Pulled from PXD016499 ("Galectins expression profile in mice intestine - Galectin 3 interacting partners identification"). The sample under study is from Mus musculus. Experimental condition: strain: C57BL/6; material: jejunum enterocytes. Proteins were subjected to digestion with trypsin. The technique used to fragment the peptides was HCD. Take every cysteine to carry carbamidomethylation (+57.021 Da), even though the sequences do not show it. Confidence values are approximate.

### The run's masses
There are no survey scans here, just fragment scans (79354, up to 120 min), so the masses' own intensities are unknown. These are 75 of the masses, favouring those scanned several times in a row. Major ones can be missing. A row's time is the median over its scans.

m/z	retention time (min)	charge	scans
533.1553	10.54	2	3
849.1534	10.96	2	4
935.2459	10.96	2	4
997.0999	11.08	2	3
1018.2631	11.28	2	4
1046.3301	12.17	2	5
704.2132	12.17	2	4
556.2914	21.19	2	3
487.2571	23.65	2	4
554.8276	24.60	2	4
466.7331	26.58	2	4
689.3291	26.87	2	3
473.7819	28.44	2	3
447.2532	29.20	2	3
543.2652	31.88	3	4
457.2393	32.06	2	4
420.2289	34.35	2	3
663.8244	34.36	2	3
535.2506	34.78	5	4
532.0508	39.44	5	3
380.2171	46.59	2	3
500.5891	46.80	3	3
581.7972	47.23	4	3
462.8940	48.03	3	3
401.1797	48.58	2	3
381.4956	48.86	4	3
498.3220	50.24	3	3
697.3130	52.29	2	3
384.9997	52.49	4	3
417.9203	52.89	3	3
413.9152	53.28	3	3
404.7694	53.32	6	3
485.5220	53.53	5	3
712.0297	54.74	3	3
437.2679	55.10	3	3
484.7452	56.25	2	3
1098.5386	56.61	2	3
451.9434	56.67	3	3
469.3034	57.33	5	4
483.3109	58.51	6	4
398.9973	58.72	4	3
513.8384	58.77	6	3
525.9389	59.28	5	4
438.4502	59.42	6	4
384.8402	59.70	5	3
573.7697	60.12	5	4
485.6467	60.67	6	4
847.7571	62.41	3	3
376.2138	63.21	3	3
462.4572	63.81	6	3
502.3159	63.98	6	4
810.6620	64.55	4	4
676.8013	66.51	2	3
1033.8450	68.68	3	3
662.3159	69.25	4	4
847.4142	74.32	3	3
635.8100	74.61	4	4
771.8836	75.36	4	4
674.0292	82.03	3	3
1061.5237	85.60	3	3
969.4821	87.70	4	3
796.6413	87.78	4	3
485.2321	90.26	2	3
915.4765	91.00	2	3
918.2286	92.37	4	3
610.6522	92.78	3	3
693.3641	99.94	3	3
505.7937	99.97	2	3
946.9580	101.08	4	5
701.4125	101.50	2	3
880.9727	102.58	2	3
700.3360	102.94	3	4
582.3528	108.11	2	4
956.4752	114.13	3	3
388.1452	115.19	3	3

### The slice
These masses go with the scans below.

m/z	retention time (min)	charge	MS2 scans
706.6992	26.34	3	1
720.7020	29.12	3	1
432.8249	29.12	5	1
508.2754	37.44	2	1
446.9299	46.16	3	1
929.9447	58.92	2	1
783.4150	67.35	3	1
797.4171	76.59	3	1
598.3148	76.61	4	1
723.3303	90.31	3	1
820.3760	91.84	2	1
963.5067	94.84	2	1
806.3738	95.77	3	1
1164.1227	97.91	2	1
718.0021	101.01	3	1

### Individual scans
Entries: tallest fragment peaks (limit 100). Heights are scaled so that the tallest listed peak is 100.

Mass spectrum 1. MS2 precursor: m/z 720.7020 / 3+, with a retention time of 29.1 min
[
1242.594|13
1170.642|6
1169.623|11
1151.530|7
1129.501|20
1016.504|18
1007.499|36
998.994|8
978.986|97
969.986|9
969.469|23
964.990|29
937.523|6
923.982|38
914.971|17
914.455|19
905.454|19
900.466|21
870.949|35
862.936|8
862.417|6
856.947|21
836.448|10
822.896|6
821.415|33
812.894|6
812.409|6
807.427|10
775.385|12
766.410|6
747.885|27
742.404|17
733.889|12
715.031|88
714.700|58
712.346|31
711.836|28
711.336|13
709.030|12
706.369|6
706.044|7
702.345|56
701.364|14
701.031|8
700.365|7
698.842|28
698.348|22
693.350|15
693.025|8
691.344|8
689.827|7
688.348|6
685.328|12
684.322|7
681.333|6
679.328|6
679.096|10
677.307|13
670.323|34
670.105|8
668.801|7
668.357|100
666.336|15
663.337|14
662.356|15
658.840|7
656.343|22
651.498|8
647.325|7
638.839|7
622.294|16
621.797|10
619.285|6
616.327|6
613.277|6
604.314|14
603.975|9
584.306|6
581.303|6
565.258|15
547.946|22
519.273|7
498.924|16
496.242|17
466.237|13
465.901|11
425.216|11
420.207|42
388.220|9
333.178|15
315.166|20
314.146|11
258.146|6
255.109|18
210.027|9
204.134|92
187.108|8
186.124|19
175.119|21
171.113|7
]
Peak assignments:
204.13,y2
333.18,y3
420.21,y4
519.27,y5
666.34,y6
836.45,y8
1169.62,y11
742.40,y14^2+
923.98,y17^2+
616.33,y17^3+
668.36,y18^3+
314.15,b2
677.31,b5
496.24,b8^2+
698.35,b12^2+
747.89,b13^2+
821.42,b14^2+
870.95,b15^2+
914.46,b16^2+
978.99,b17^2+
1007.50,b18^2+
186.12,y2-H2O
187.11,y2-NH3
315.17,y3-H2O
733.89,y14-NH3^2+
914.97,y17-H2O^2+
689.83,b12-NH3^2+
812.41,b14-H2O^2+
812.89,b14-NH3^2+
905.45,b16-H2O^2+
969.99,b17-H2O^2+
998.99,b18-NH3^2+
714.70,precursor-H2O^3+
715.03,precursor-NH3^3+
171.11,internal-AV
Potential peptides:
#1 [Acetyl]-DRPHEGTRPVHAVFVSEGK (prob. 45%)

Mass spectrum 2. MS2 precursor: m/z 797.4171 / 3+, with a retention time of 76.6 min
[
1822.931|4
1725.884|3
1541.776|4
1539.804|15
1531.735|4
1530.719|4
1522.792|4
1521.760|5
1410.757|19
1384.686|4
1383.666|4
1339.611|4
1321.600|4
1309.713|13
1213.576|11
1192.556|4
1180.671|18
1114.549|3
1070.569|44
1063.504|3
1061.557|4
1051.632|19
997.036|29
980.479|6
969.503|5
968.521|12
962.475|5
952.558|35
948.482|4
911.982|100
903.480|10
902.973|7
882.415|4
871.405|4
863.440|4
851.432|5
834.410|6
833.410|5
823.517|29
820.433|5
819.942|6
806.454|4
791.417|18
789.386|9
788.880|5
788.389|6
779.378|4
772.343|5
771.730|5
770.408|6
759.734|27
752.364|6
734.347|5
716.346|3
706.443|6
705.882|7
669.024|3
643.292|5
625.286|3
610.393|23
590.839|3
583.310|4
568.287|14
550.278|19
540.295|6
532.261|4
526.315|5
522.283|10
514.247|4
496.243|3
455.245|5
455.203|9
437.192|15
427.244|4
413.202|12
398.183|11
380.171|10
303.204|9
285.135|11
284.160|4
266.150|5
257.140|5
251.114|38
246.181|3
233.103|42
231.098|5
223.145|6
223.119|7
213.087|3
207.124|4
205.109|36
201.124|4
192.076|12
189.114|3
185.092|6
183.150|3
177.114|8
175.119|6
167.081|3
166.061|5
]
Peak assignments:
246.18,y2
303.20,y3
610.39,y6
823.52,y8
952.56,y9
1051.63,y10
526.32,y10^2+
1180.67,y11
590.84,y11^2+
1309.71,y12
1410.76,y13
705.88,y13^2+
1539.80,y14
770.41,y14^2+
819.94,y15^2+
1725.88,y16
911.98,y17^2+
968.52,y18^2+
997.04,y19^2+
1070.57,y20^2+
759.73,y21^3+
251.11,b2
398.18,b3
455.20,b4
568.29,b5
752.36,b7
851.43,b8
980.48,b9
1339.61,b12
1522.79,y14-NH3
902.97,y17-H2O^2+
1061.56,y20-H2O^2+
233.10,b2-H2O
380.17,b3-H2O
437.19,b4-H2O
550.28,b5-H2O
962.48,b9-H2O
532.26,b10-H2O^2+
1192.56,b11-H2O
1321.60,b12-H2O
882.42,b16-NH3^2+
223.12,a2
540.30,a5
791.42,precursor-H2O^3+
167.08,internal-PS-H2O
185.09,internal-PS
213.09,internal-ET-H2O
231.10,internal-ET
257.14,internal-HF-CO
266.15,internal-PSV-H2O
284.16,internal-PSV
285.14,internal-HF
413.20,internal-PSVE
643.29,internal-PSVETE
903.48,y17-H2O^2+ M+1
Potential peptides:
#1 [Acetyl]-AHFGLPSVETEEVEGRPPIGVK (prob. 75%)

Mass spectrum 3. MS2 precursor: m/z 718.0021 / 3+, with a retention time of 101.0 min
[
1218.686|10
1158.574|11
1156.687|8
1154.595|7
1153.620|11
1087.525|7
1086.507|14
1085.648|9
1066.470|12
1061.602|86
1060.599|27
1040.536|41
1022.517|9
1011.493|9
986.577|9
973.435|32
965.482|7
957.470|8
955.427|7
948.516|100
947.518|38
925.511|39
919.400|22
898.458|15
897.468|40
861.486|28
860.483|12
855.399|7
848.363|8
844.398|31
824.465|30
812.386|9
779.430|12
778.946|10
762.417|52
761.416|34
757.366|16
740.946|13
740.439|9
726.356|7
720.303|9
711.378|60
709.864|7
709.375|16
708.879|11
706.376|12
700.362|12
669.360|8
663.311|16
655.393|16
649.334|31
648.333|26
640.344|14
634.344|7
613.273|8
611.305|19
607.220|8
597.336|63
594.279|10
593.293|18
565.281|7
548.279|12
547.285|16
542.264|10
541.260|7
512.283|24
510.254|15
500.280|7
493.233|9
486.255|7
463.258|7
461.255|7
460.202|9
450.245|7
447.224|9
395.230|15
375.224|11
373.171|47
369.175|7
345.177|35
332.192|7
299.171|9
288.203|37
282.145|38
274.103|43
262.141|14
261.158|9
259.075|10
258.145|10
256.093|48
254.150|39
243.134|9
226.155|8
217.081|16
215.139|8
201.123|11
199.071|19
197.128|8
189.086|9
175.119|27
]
Peak assignments:
175.12,y1
288.20,y2
500.28,y4
597.34,y5
299.17,y5^2+
757.37,y6
844.40,y7
973.44,y8
607.22,b5
720.30,b6
848.36,b7
919.40,b8
1066.47,b9
955.43,y8-H2O
855.40,b8-CH4SO
Potential peptides:
#1 AMM[Oxidation]QELQAFLESCPPDLR (prob. 70%)
#2 AM[Oxidation]MQELQAFLESCPPDLR (prob. 30%)
Likely also present: DTGVISVLTSGLDR (2+), giving b2 217.08, b3 274.10, b4 373.17, b5 486.26, y5 547.29, y6 648.33, y7 761.42, y8 860.48, y9 947.52, y10 1060.60

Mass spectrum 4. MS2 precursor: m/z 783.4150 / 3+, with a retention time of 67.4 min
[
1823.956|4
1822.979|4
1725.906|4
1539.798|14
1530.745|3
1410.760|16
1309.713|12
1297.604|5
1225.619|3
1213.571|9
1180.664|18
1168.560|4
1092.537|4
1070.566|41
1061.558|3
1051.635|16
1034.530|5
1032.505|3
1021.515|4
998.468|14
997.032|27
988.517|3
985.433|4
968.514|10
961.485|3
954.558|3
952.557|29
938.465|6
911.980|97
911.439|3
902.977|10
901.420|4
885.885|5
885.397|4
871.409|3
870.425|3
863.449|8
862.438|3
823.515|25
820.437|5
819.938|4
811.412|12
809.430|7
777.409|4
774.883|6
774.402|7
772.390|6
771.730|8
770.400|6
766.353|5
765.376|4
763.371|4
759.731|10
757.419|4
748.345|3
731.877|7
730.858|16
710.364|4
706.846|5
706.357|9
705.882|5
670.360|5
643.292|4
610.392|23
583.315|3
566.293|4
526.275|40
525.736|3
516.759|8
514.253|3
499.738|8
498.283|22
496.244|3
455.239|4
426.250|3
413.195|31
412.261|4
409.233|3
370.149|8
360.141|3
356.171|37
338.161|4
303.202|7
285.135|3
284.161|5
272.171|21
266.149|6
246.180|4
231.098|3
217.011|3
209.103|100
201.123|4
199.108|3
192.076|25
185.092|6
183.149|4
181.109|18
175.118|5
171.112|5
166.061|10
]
Peak assignments:
246.18,y2
303.20,y3
610.39,y6
823.52,y8
412.26,y8^2+
952.56,y9
1051.64,y10
1180.66,y11
1309.71,y12
1410.76,y13
705.88,y13^2+
1539.80,y14
770.40,y14^2+
819.94,y15^2+
1725.91,y16
863.45,y16^2+
911.98,y17^2+
968.51,y18^2+
997.03,y19^2+
1070.57,y20^2+
759.73,y21^3+
209.10,b2
356.17,b3
413.20,b4
526.28,b5
710.36,b7
809.43,b8
938.47,b9
1168.56,b11
1297.60,b12
763.37,b14^2+
902.98,y17-H2O^2+
988.52,y19-NH3^2+
1061.56,y20-H2O^2+
338.16,b3-H2O
1021.52,b10-H2O
181.11,a2
498.28,a5
777.41,precursor-H2O^3+
171.11,internal-GL
185.09,internal-PS
231.10,internal-ET
266.15,internal-PSV-H2O
284.16,internal-PSV
285.14,internal-HF
360.14,internal-ETE
455.24,internal-HFGL
514.25,internal-PSVET
643.29,internal-PSVETE
820.44,y15^2+ M+1
Potential peptides:
#1 AHFGLPSVETEEVEGRPPIGVK (prob. 99%)

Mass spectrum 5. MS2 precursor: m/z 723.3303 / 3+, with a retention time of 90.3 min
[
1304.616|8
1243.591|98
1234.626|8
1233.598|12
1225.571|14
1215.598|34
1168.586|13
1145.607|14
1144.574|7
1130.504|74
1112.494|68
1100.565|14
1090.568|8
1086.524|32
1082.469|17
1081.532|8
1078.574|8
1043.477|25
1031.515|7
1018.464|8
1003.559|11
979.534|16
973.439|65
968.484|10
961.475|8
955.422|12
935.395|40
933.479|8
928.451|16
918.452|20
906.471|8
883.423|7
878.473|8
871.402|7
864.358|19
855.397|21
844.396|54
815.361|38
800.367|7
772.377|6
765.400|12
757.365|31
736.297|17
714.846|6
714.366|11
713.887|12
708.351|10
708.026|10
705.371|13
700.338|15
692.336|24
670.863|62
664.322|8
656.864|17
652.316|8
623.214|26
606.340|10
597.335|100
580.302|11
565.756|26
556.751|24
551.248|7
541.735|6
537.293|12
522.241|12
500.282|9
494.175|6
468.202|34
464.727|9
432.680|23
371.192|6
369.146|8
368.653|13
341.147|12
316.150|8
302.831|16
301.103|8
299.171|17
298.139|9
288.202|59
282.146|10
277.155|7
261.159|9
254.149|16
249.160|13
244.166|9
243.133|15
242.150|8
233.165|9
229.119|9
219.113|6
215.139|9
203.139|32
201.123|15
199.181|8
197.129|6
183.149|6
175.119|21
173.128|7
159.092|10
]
Peak assignments:
175.12,y1
288.20,y2
500.28,y4
597.34,y5
299.17,y5^2+
757.37,y6
844.40,y7
973.44,y8
1086.52,y9
1233.60,y10
494.18,b4
623.21,b5
736.30,b6
864.36,b7
935.40,b8
1082.47,b9
955.42,y8-H2O
871.40,b8-CH4SO
1018.46,b9-CH4SO
371.19,internal-QEL
Potential peptides:
#1 AM[Oxidation]M[Oxidation]QELQAFLESCPPDLR (prob. 99%)

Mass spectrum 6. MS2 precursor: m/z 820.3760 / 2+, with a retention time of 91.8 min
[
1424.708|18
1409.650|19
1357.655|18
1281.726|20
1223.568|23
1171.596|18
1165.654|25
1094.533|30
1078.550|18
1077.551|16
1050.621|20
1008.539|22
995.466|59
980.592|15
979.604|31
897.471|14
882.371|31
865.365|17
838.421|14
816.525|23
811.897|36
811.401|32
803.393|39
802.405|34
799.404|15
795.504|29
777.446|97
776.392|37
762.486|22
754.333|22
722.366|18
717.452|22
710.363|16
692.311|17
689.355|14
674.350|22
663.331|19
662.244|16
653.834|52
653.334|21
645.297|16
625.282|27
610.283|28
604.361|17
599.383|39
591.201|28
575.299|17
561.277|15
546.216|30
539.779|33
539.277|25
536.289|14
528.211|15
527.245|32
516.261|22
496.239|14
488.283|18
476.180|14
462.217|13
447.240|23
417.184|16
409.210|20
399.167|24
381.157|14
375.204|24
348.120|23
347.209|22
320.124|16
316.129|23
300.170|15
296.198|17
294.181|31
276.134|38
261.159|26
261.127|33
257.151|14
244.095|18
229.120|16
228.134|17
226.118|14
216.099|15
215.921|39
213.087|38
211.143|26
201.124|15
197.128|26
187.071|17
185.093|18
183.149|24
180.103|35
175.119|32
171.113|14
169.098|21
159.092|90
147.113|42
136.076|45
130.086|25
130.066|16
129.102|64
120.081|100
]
Peak assignments:
147.11,y1
294.18,y2
409.21,y3
625.28,y5
754.33,y6
882.37,y7
995.47,y8
1094.53,y9
1223.57,y10
1409.65,y11
417.18,b3
546.22,b4
645.30,b5
129.10,y1-H2O
130.09,y1-NH3
865.37,y7-NH3
213.09,b2-H2O
399.17,b3-H2O
528.21,b4-H2O
120.08,immonium F
159.09,immonium W
Potential peptides:
#1 [Acetyl]-STWEVIQESEDFK (prob. 80%)

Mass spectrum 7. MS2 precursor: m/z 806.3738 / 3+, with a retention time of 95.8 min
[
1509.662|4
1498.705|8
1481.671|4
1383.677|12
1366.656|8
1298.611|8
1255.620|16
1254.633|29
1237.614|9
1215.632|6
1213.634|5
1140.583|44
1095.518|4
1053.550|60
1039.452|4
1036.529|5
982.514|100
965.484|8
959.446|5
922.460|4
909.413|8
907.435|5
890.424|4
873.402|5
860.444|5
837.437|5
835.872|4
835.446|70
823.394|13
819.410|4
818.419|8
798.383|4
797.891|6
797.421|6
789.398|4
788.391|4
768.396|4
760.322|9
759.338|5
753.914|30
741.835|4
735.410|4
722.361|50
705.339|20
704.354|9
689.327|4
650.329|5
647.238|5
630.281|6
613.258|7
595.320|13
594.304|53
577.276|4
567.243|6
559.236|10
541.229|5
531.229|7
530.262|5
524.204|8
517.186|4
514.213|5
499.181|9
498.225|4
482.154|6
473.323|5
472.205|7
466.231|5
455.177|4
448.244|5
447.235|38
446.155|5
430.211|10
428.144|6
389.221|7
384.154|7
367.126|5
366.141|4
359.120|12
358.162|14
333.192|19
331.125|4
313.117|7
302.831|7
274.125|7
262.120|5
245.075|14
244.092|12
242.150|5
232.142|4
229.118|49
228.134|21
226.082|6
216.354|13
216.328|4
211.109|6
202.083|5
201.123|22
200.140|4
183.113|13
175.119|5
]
Peak assignments:
175.12,y1
232.14,y2
473.32,y4
735.41,y6
1298.61,y11
835.87,y14^2+
909.41,y15^2+
1095.52,y18^2+
228.13,b2
211.11,b2-NH3
200.14,a2
Potential peptides:
#1 VQLCVFDEQGDEDFFDLKGR (prob. 90%)

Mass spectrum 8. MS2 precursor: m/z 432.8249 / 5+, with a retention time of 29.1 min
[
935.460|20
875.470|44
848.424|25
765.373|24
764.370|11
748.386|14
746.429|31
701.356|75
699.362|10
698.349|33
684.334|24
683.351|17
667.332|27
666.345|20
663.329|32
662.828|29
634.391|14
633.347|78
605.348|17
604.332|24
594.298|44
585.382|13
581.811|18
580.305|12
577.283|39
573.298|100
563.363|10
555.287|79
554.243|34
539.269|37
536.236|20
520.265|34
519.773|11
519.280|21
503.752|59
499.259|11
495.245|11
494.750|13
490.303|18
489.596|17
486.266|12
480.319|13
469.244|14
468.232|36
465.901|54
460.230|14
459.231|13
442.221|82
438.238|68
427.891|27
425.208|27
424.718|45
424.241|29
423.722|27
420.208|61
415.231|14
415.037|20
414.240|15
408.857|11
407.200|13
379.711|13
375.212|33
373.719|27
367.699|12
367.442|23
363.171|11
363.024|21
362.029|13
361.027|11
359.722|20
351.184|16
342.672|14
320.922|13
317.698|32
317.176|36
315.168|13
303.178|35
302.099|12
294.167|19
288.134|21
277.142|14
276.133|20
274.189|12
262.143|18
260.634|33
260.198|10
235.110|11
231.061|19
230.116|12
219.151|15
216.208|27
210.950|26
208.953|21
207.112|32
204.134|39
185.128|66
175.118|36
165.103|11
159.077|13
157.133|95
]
Peak assignments: none made
Potential peptides: unknown

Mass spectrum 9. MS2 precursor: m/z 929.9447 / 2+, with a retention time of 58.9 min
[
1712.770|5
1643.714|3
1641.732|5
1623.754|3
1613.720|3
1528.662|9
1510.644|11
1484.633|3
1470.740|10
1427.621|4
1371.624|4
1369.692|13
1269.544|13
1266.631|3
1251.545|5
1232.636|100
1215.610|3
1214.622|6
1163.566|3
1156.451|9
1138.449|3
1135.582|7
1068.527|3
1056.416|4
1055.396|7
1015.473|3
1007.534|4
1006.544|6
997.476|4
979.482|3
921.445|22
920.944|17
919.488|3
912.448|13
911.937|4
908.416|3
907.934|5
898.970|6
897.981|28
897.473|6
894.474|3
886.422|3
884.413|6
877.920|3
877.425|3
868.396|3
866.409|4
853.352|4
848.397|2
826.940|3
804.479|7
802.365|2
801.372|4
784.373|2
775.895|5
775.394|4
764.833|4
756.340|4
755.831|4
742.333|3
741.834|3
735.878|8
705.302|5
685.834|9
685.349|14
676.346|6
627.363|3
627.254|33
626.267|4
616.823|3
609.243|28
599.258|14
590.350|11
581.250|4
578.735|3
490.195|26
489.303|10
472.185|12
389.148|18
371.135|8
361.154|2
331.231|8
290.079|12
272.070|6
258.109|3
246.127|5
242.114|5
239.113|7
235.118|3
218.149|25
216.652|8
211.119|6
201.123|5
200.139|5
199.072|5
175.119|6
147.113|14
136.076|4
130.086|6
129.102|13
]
Peak assignments:
147.11,y1
218.15,y2
331.23,y3
489.30,y5
590.35,y6
804.48,y8
1006.54,y10
1135.58,y11
1232.64,y12
616.82,y12^2+
1369.69,y13
685.35,y13^2+
1470.74,y14
735.88,y14^2+
290.08,b2
389.15,b3
490.20,b4
627.25,b5
853.35,b7
1055.40,b9
1156.45,b10
578.74,b10^2+
1269.54,b11
1427.62,b13
1528.66,b14
764.83,b14^2+
1641.73,b15
1712.77,b16
129.10,y1-H2O
130.09,y1-NH3
200.14,y2-H2O
201.12,y2-NH3
1214.62,y12-H2O
1215.61,y12-NH3
676.35,y13-H2O^2+
826.94,y16-H2O^2+
272.07,b2-H2O
371.14,b3-H2O
472.19,b4-H2O
609.24,b5-H2O
1138.45,b10-H2O
1251.55,b11-H2O
626.27,b11-H2O^2+
705.30,b13-H2O^2+
1510.64,b14-H2O
755.83,b14-H2O^2+
1623.75,b15-H2O
361.15,a3
599.26,a5
920.94,precursor-H2O^2+
921.45,precursor-NH3^2+
211.12,internal-TH-CO
235.12,internal-HP
239.11,internal-TH
756.34,b14-H2O^2+ M+1
Potential peptides:
#1 [Formyl]-CTVTHPESDTLTGTIAK (prob. 70%)
#2 CT[Formyl]VTHPESDTLTGTIAK (prob. 20%)

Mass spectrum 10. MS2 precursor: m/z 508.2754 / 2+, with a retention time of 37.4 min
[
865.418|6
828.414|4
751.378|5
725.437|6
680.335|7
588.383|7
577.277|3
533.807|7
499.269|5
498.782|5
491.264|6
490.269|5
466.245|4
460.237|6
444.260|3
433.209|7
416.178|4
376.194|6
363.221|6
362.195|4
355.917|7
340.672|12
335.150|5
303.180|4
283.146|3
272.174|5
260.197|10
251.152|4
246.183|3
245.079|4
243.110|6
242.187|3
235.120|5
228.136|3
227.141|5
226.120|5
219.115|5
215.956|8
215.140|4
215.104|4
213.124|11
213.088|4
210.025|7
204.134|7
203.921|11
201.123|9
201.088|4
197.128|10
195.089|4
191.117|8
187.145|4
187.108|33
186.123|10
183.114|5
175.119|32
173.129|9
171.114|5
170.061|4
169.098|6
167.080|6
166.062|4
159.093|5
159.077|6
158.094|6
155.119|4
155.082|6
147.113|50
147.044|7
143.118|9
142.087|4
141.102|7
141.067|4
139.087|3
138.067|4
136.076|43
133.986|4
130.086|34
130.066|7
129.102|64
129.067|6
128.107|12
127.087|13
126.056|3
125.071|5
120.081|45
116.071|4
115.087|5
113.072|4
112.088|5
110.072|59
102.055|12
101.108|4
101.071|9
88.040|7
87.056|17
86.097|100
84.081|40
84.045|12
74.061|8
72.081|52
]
Peak assignments: none made
Potential peptides: unknown

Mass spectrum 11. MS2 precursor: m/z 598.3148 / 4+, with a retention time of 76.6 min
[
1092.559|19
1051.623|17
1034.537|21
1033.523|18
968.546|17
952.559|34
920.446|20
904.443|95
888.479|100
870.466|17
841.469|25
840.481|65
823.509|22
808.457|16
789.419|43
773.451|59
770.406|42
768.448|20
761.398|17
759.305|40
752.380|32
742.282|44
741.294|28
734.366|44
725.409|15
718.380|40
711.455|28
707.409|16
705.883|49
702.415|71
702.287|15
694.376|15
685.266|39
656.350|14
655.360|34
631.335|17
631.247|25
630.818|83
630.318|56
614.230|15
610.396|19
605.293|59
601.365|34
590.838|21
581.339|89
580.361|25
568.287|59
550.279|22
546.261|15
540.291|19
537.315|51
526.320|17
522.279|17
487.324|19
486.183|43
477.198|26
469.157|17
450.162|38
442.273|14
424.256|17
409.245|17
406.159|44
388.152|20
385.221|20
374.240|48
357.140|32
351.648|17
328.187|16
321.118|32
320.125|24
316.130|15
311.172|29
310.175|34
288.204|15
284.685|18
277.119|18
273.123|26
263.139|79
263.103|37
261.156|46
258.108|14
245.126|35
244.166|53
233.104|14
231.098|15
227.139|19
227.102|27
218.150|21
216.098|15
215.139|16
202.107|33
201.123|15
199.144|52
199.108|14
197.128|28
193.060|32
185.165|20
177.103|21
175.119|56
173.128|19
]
Peak assignments:
610.40,y6
823.51,y8
952.56,y9
1051.62,y10
526.32,y10^2+
590.84,y11^2+
655.36,y12^2+
705.88,y13^2+
770.41,y14^2+
568.29,b5
752.38,b7
761.40,y14-H2O^2+
233.10,b2-H2O
550.28,b5-H2O
734.37,b7-H2O
540.29,a5
Potential peptides:
#1 [Acetyl]-AHFGLPSVETEEVEGRPPIGVK (prob. 30%)

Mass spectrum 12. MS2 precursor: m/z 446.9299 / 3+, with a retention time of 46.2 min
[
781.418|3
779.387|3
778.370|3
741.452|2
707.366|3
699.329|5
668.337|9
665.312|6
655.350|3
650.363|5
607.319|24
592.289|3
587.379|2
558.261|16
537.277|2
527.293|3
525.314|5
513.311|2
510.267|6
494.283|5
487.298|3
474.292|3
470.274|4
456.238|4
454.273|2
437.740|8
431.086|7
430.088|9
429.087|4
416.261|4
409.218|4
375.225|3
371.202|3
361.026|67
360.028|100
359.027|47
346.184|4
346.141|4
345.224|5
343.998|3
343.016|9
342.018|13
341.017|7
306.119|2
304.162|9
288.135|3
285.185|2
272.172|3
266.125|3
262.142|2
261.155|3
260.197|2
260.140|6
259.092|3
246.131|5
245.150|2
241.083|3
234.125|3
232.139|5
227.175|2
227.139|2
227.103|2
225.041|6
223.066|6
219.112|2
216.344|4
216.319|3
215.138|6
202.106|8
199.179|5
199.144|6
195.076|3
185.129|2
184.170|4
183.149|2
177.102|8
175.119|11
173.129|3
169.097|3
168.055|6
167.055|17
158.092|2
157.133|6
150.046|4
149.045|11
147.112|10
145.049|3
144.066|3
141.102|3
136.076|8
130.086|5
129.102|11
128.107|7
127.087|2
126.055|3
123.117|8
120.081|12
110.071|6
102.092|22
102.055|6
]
Peak assignments:
147.11,y1
262.14,y2
375.23,y3
474.29,y4
587.38,y5
741.45,y7
371.20,b3
470.27,b4
655.35,b6
129.10,y1-H2O
130.09,y1-NH3
285.19,y5-H2O^2+
120.08,b2-NH3^2+
177.10,b3-H2O^2+
Potential peptides:
#1 VRDVQGPLVLDK (prob. 90%)

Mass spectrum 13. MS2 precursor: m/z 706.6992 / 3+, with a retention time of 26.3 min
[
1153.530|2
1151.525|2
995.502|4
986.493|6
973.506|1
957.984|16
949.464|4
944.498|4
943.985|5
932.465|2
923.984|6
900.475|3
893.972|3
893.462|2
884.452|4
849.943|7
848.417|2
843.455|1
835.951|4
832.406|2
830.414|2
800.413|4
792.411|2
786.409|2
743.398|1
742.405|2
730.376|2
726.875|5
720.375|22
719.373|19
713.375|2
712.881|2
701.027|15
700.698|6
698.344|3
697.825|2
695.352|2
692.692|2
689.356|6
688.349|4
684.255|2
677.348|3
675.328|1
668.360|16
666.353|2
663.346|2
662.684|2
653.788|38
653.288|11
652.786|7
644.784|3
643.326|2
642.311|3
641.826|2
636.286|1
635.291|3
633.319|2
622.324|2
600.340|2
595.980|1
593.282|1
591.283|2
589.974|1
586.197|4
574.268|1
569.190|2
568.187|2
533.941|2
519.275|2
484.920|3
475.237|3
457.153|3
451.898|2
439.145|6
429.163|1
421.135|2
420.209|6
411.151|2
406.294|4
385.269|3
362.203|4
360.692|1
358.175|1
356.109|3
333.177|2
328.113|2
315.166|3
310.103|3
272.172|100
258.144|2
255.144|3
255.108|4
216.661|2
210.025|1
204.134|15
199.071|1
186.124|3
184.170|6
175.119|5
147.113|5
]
Peak assignments:
147.11,y1
204.13,y2
333.18,y3
420.21,y4
519.28,y5
666.35,y6
973.51,y9
742.41,y14^2+
923.98,y17^2+
668.36,y18^3+
635.29,b5
949.46,b8
475.24,b8^2+
641.83,b11^2+
677.35,b12^2+
726.88,b13^2+
800.41,b14^2+
849.94,b15^2+
893.46,b16^2+
957.98,b17^2+
986.49,b18^2+
186.12,y2-H2O
315.17,y3-H2O
255.11,b2-NH3
884.45,b16-H2O^2+
700.70,precursor-H2O^3+
701.03,precursor-NH3^3+
893.97,b16^2+ M+1
Potential peptides:
#1 DRPHEGTRPVHAVFVSEGK (prob. 99%)

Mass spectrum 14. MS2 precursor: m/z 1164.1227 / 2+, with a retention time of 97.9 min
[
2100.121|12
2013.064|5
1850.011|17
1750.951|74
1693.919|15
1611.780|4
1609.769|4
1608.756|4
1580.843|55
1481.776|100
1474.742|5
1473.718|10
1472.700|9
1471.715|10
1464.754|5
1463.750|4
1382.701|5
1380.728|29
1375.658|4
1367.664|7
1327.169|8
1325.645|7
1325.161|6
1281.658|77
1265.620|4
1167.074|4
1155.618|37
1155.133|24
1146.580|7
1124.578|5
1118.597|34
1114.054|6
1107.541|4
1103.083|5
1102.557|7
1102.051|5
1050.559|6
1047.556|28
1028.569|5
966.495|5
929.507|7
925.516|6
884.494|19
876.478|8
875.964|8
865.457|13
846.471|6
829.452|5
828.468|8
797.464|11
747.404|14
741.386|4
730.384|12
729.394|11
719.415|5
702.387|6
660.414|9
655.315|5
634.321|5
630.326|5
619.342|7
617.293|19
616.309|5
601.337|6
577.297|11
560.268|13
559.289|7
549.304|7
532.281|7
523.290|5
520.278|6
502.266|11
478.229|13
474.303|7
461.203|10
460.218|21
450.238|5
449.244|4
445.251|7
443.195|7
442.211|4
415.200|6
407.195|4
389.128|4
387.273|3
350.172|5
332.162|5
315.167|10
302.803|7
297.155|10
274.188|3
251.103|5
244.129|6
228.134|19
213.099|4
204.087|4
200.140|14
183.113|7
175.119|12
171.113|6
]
Peak assignments:
175.12,y1
274.19,y2
387.27,y3
474.30,y4
797.46,y7
884.49,y8
1047.56,y9
1118.60,y10
1281.66,y11
1380.73,y12
1481.78,y13
741.39,y13^2+
1580.84,y14
1693.92,y15
1750.95,y16
1850.01,y17
925.52,y17^2+
2013.06,y18
2100.12,y19
1050.56,y19^2+
228.13,b2
315.17,b3
478.23,b4
577.30,b5
634.32,b6
747.40,b7
846.47,b8
1463.75,y13-H2O
1464.75,y13-NH3
297.16,b3-H2O
460.22,b4-H2O
461.20,b4-NH3
559.29,b5-H2O
560.27,b5-NH3
616.31,b6-H2O
617.29,b6-NH3
729.39,b7-H2O
730.38,b7-NH3
828.47,b8-H2O
829.45,b8-NH3
929.51,b9-H2O
1028.57,b10-H2O
200.14,a2
450.24,a4
549.30,a5
1155.62,precursor-NH3^2+
171.11,internal-GL
251.10,internal-SY
332.16,internal-VSY-H2O
350.17,internal-VSY
407.20,internal-SYVG
Potential peptides:
#1 QVSYVGLVTVYAYSHSVSLVR (prob. 99%)

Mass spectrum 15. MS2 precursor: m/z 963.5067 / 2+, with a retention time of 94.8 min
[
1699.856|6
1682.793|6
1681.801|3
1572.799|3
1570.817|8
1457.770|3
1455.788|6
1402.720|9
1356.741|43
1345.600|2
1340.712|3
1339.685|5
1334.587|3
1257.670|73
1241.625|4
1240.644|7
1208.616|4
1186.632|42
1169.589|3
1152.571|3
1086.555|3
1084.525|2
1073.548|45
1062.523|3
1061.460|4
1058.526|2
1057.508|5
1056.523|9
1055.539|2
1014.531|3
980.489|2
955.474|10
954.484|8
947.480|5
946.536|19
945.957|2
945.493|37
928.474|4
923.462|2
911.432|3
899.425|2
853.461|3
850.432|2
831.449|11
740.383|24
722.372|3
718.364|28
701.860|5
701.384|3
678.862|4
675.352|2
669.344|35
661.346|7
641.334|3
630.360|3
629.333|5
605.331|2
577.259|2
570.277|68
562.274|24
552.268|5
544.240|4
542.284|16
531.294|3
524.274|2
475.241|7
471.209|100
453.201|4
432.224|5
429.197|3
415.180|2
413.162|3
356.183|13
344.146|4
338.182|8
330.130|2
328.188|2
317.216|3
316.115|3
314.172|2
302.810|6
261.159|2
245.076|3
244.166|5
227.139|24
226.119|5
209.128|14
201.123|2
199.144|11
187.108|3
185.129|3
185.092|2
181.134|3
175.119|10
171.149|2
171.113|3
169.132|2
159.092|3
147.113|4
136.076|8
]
Peak assignments:
175.12,y1
338.18,y2
475.24,y3
562.27,y4
661.35,y5
718.36,y6
831.45,y7
945.49,y8
1073.55,y9
1186.63,y10
1257.67,y11
629.33,y11^2+
1356.74,y12
1570.82,y14
1699.86,y15
850.43,y15^2+
227.14,b2
356.18,b3
471.21,b4
570.28,b5
669.34,b6
740.38,b7
853.46,b8
928.47,y8-NH3
1055.54,y9-H2O
1056.52,y9-NH3
1240.64,y11-NH3
209.13,b2-H2O
453.20,b4-H2O
552.27,b5-H2O
722.37,b7-H2O
199.14,a2
328.19,a3
542.28,a5
171.11,internal-VA
185.13,internal-AL
187.11,internal-VS
245.08,internal-ED
314.17,internal-DVV
316.12,internal-AED
344.15,internal-EDV
415.18,internal-AEDV
136.08,immonium Y
Potential peptides:
#1 [Acetyl]-IAEDVVALQNLGVSHYR (prob. 85%)

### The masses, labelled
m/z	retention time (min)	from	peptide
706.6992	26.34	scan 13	DRPHEGTRPVHAVFVSEGK
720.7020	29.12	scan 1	[Acetyl]-DRPHEGTRPVHAVFVSEGK (only a guess)
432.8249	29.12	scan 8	unknown
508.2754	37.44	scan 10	unknown
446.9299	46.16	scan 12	VRDVQGPLVLDK
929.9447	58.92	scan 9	[Formyl]-CTVTHPESDTLTGTIAK (site uncertain)
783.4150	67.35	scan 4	AHFGLPSVETEEVEGRPPIGVK
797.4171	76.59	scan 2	[Acetyl]-AHFGLPSVETEEVEGRPPIGVK (uncertain)
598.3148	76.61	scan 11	[Acetyl]-AHFGLPSVETEEVEGRPPIGVK (only a guess)
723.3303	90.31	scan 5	AM[Oxidation]M[Oxidation]QELQAFLESCPPDLR
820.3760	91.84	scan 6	[Acetyl]-STWEVIQESEDFK (uncertain)
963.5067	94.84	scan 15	[Acetyl]-IAEDVVALQNLGVSHYR
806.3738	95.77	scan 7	VQLCVFDEQGDEDFFDLKGR
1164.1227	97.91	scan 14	QVSYVGLVTVYAYSHSVSLVR
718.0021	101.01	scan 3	AMM[Oxidation]QELQAFLESCPPDLR (site uncertain)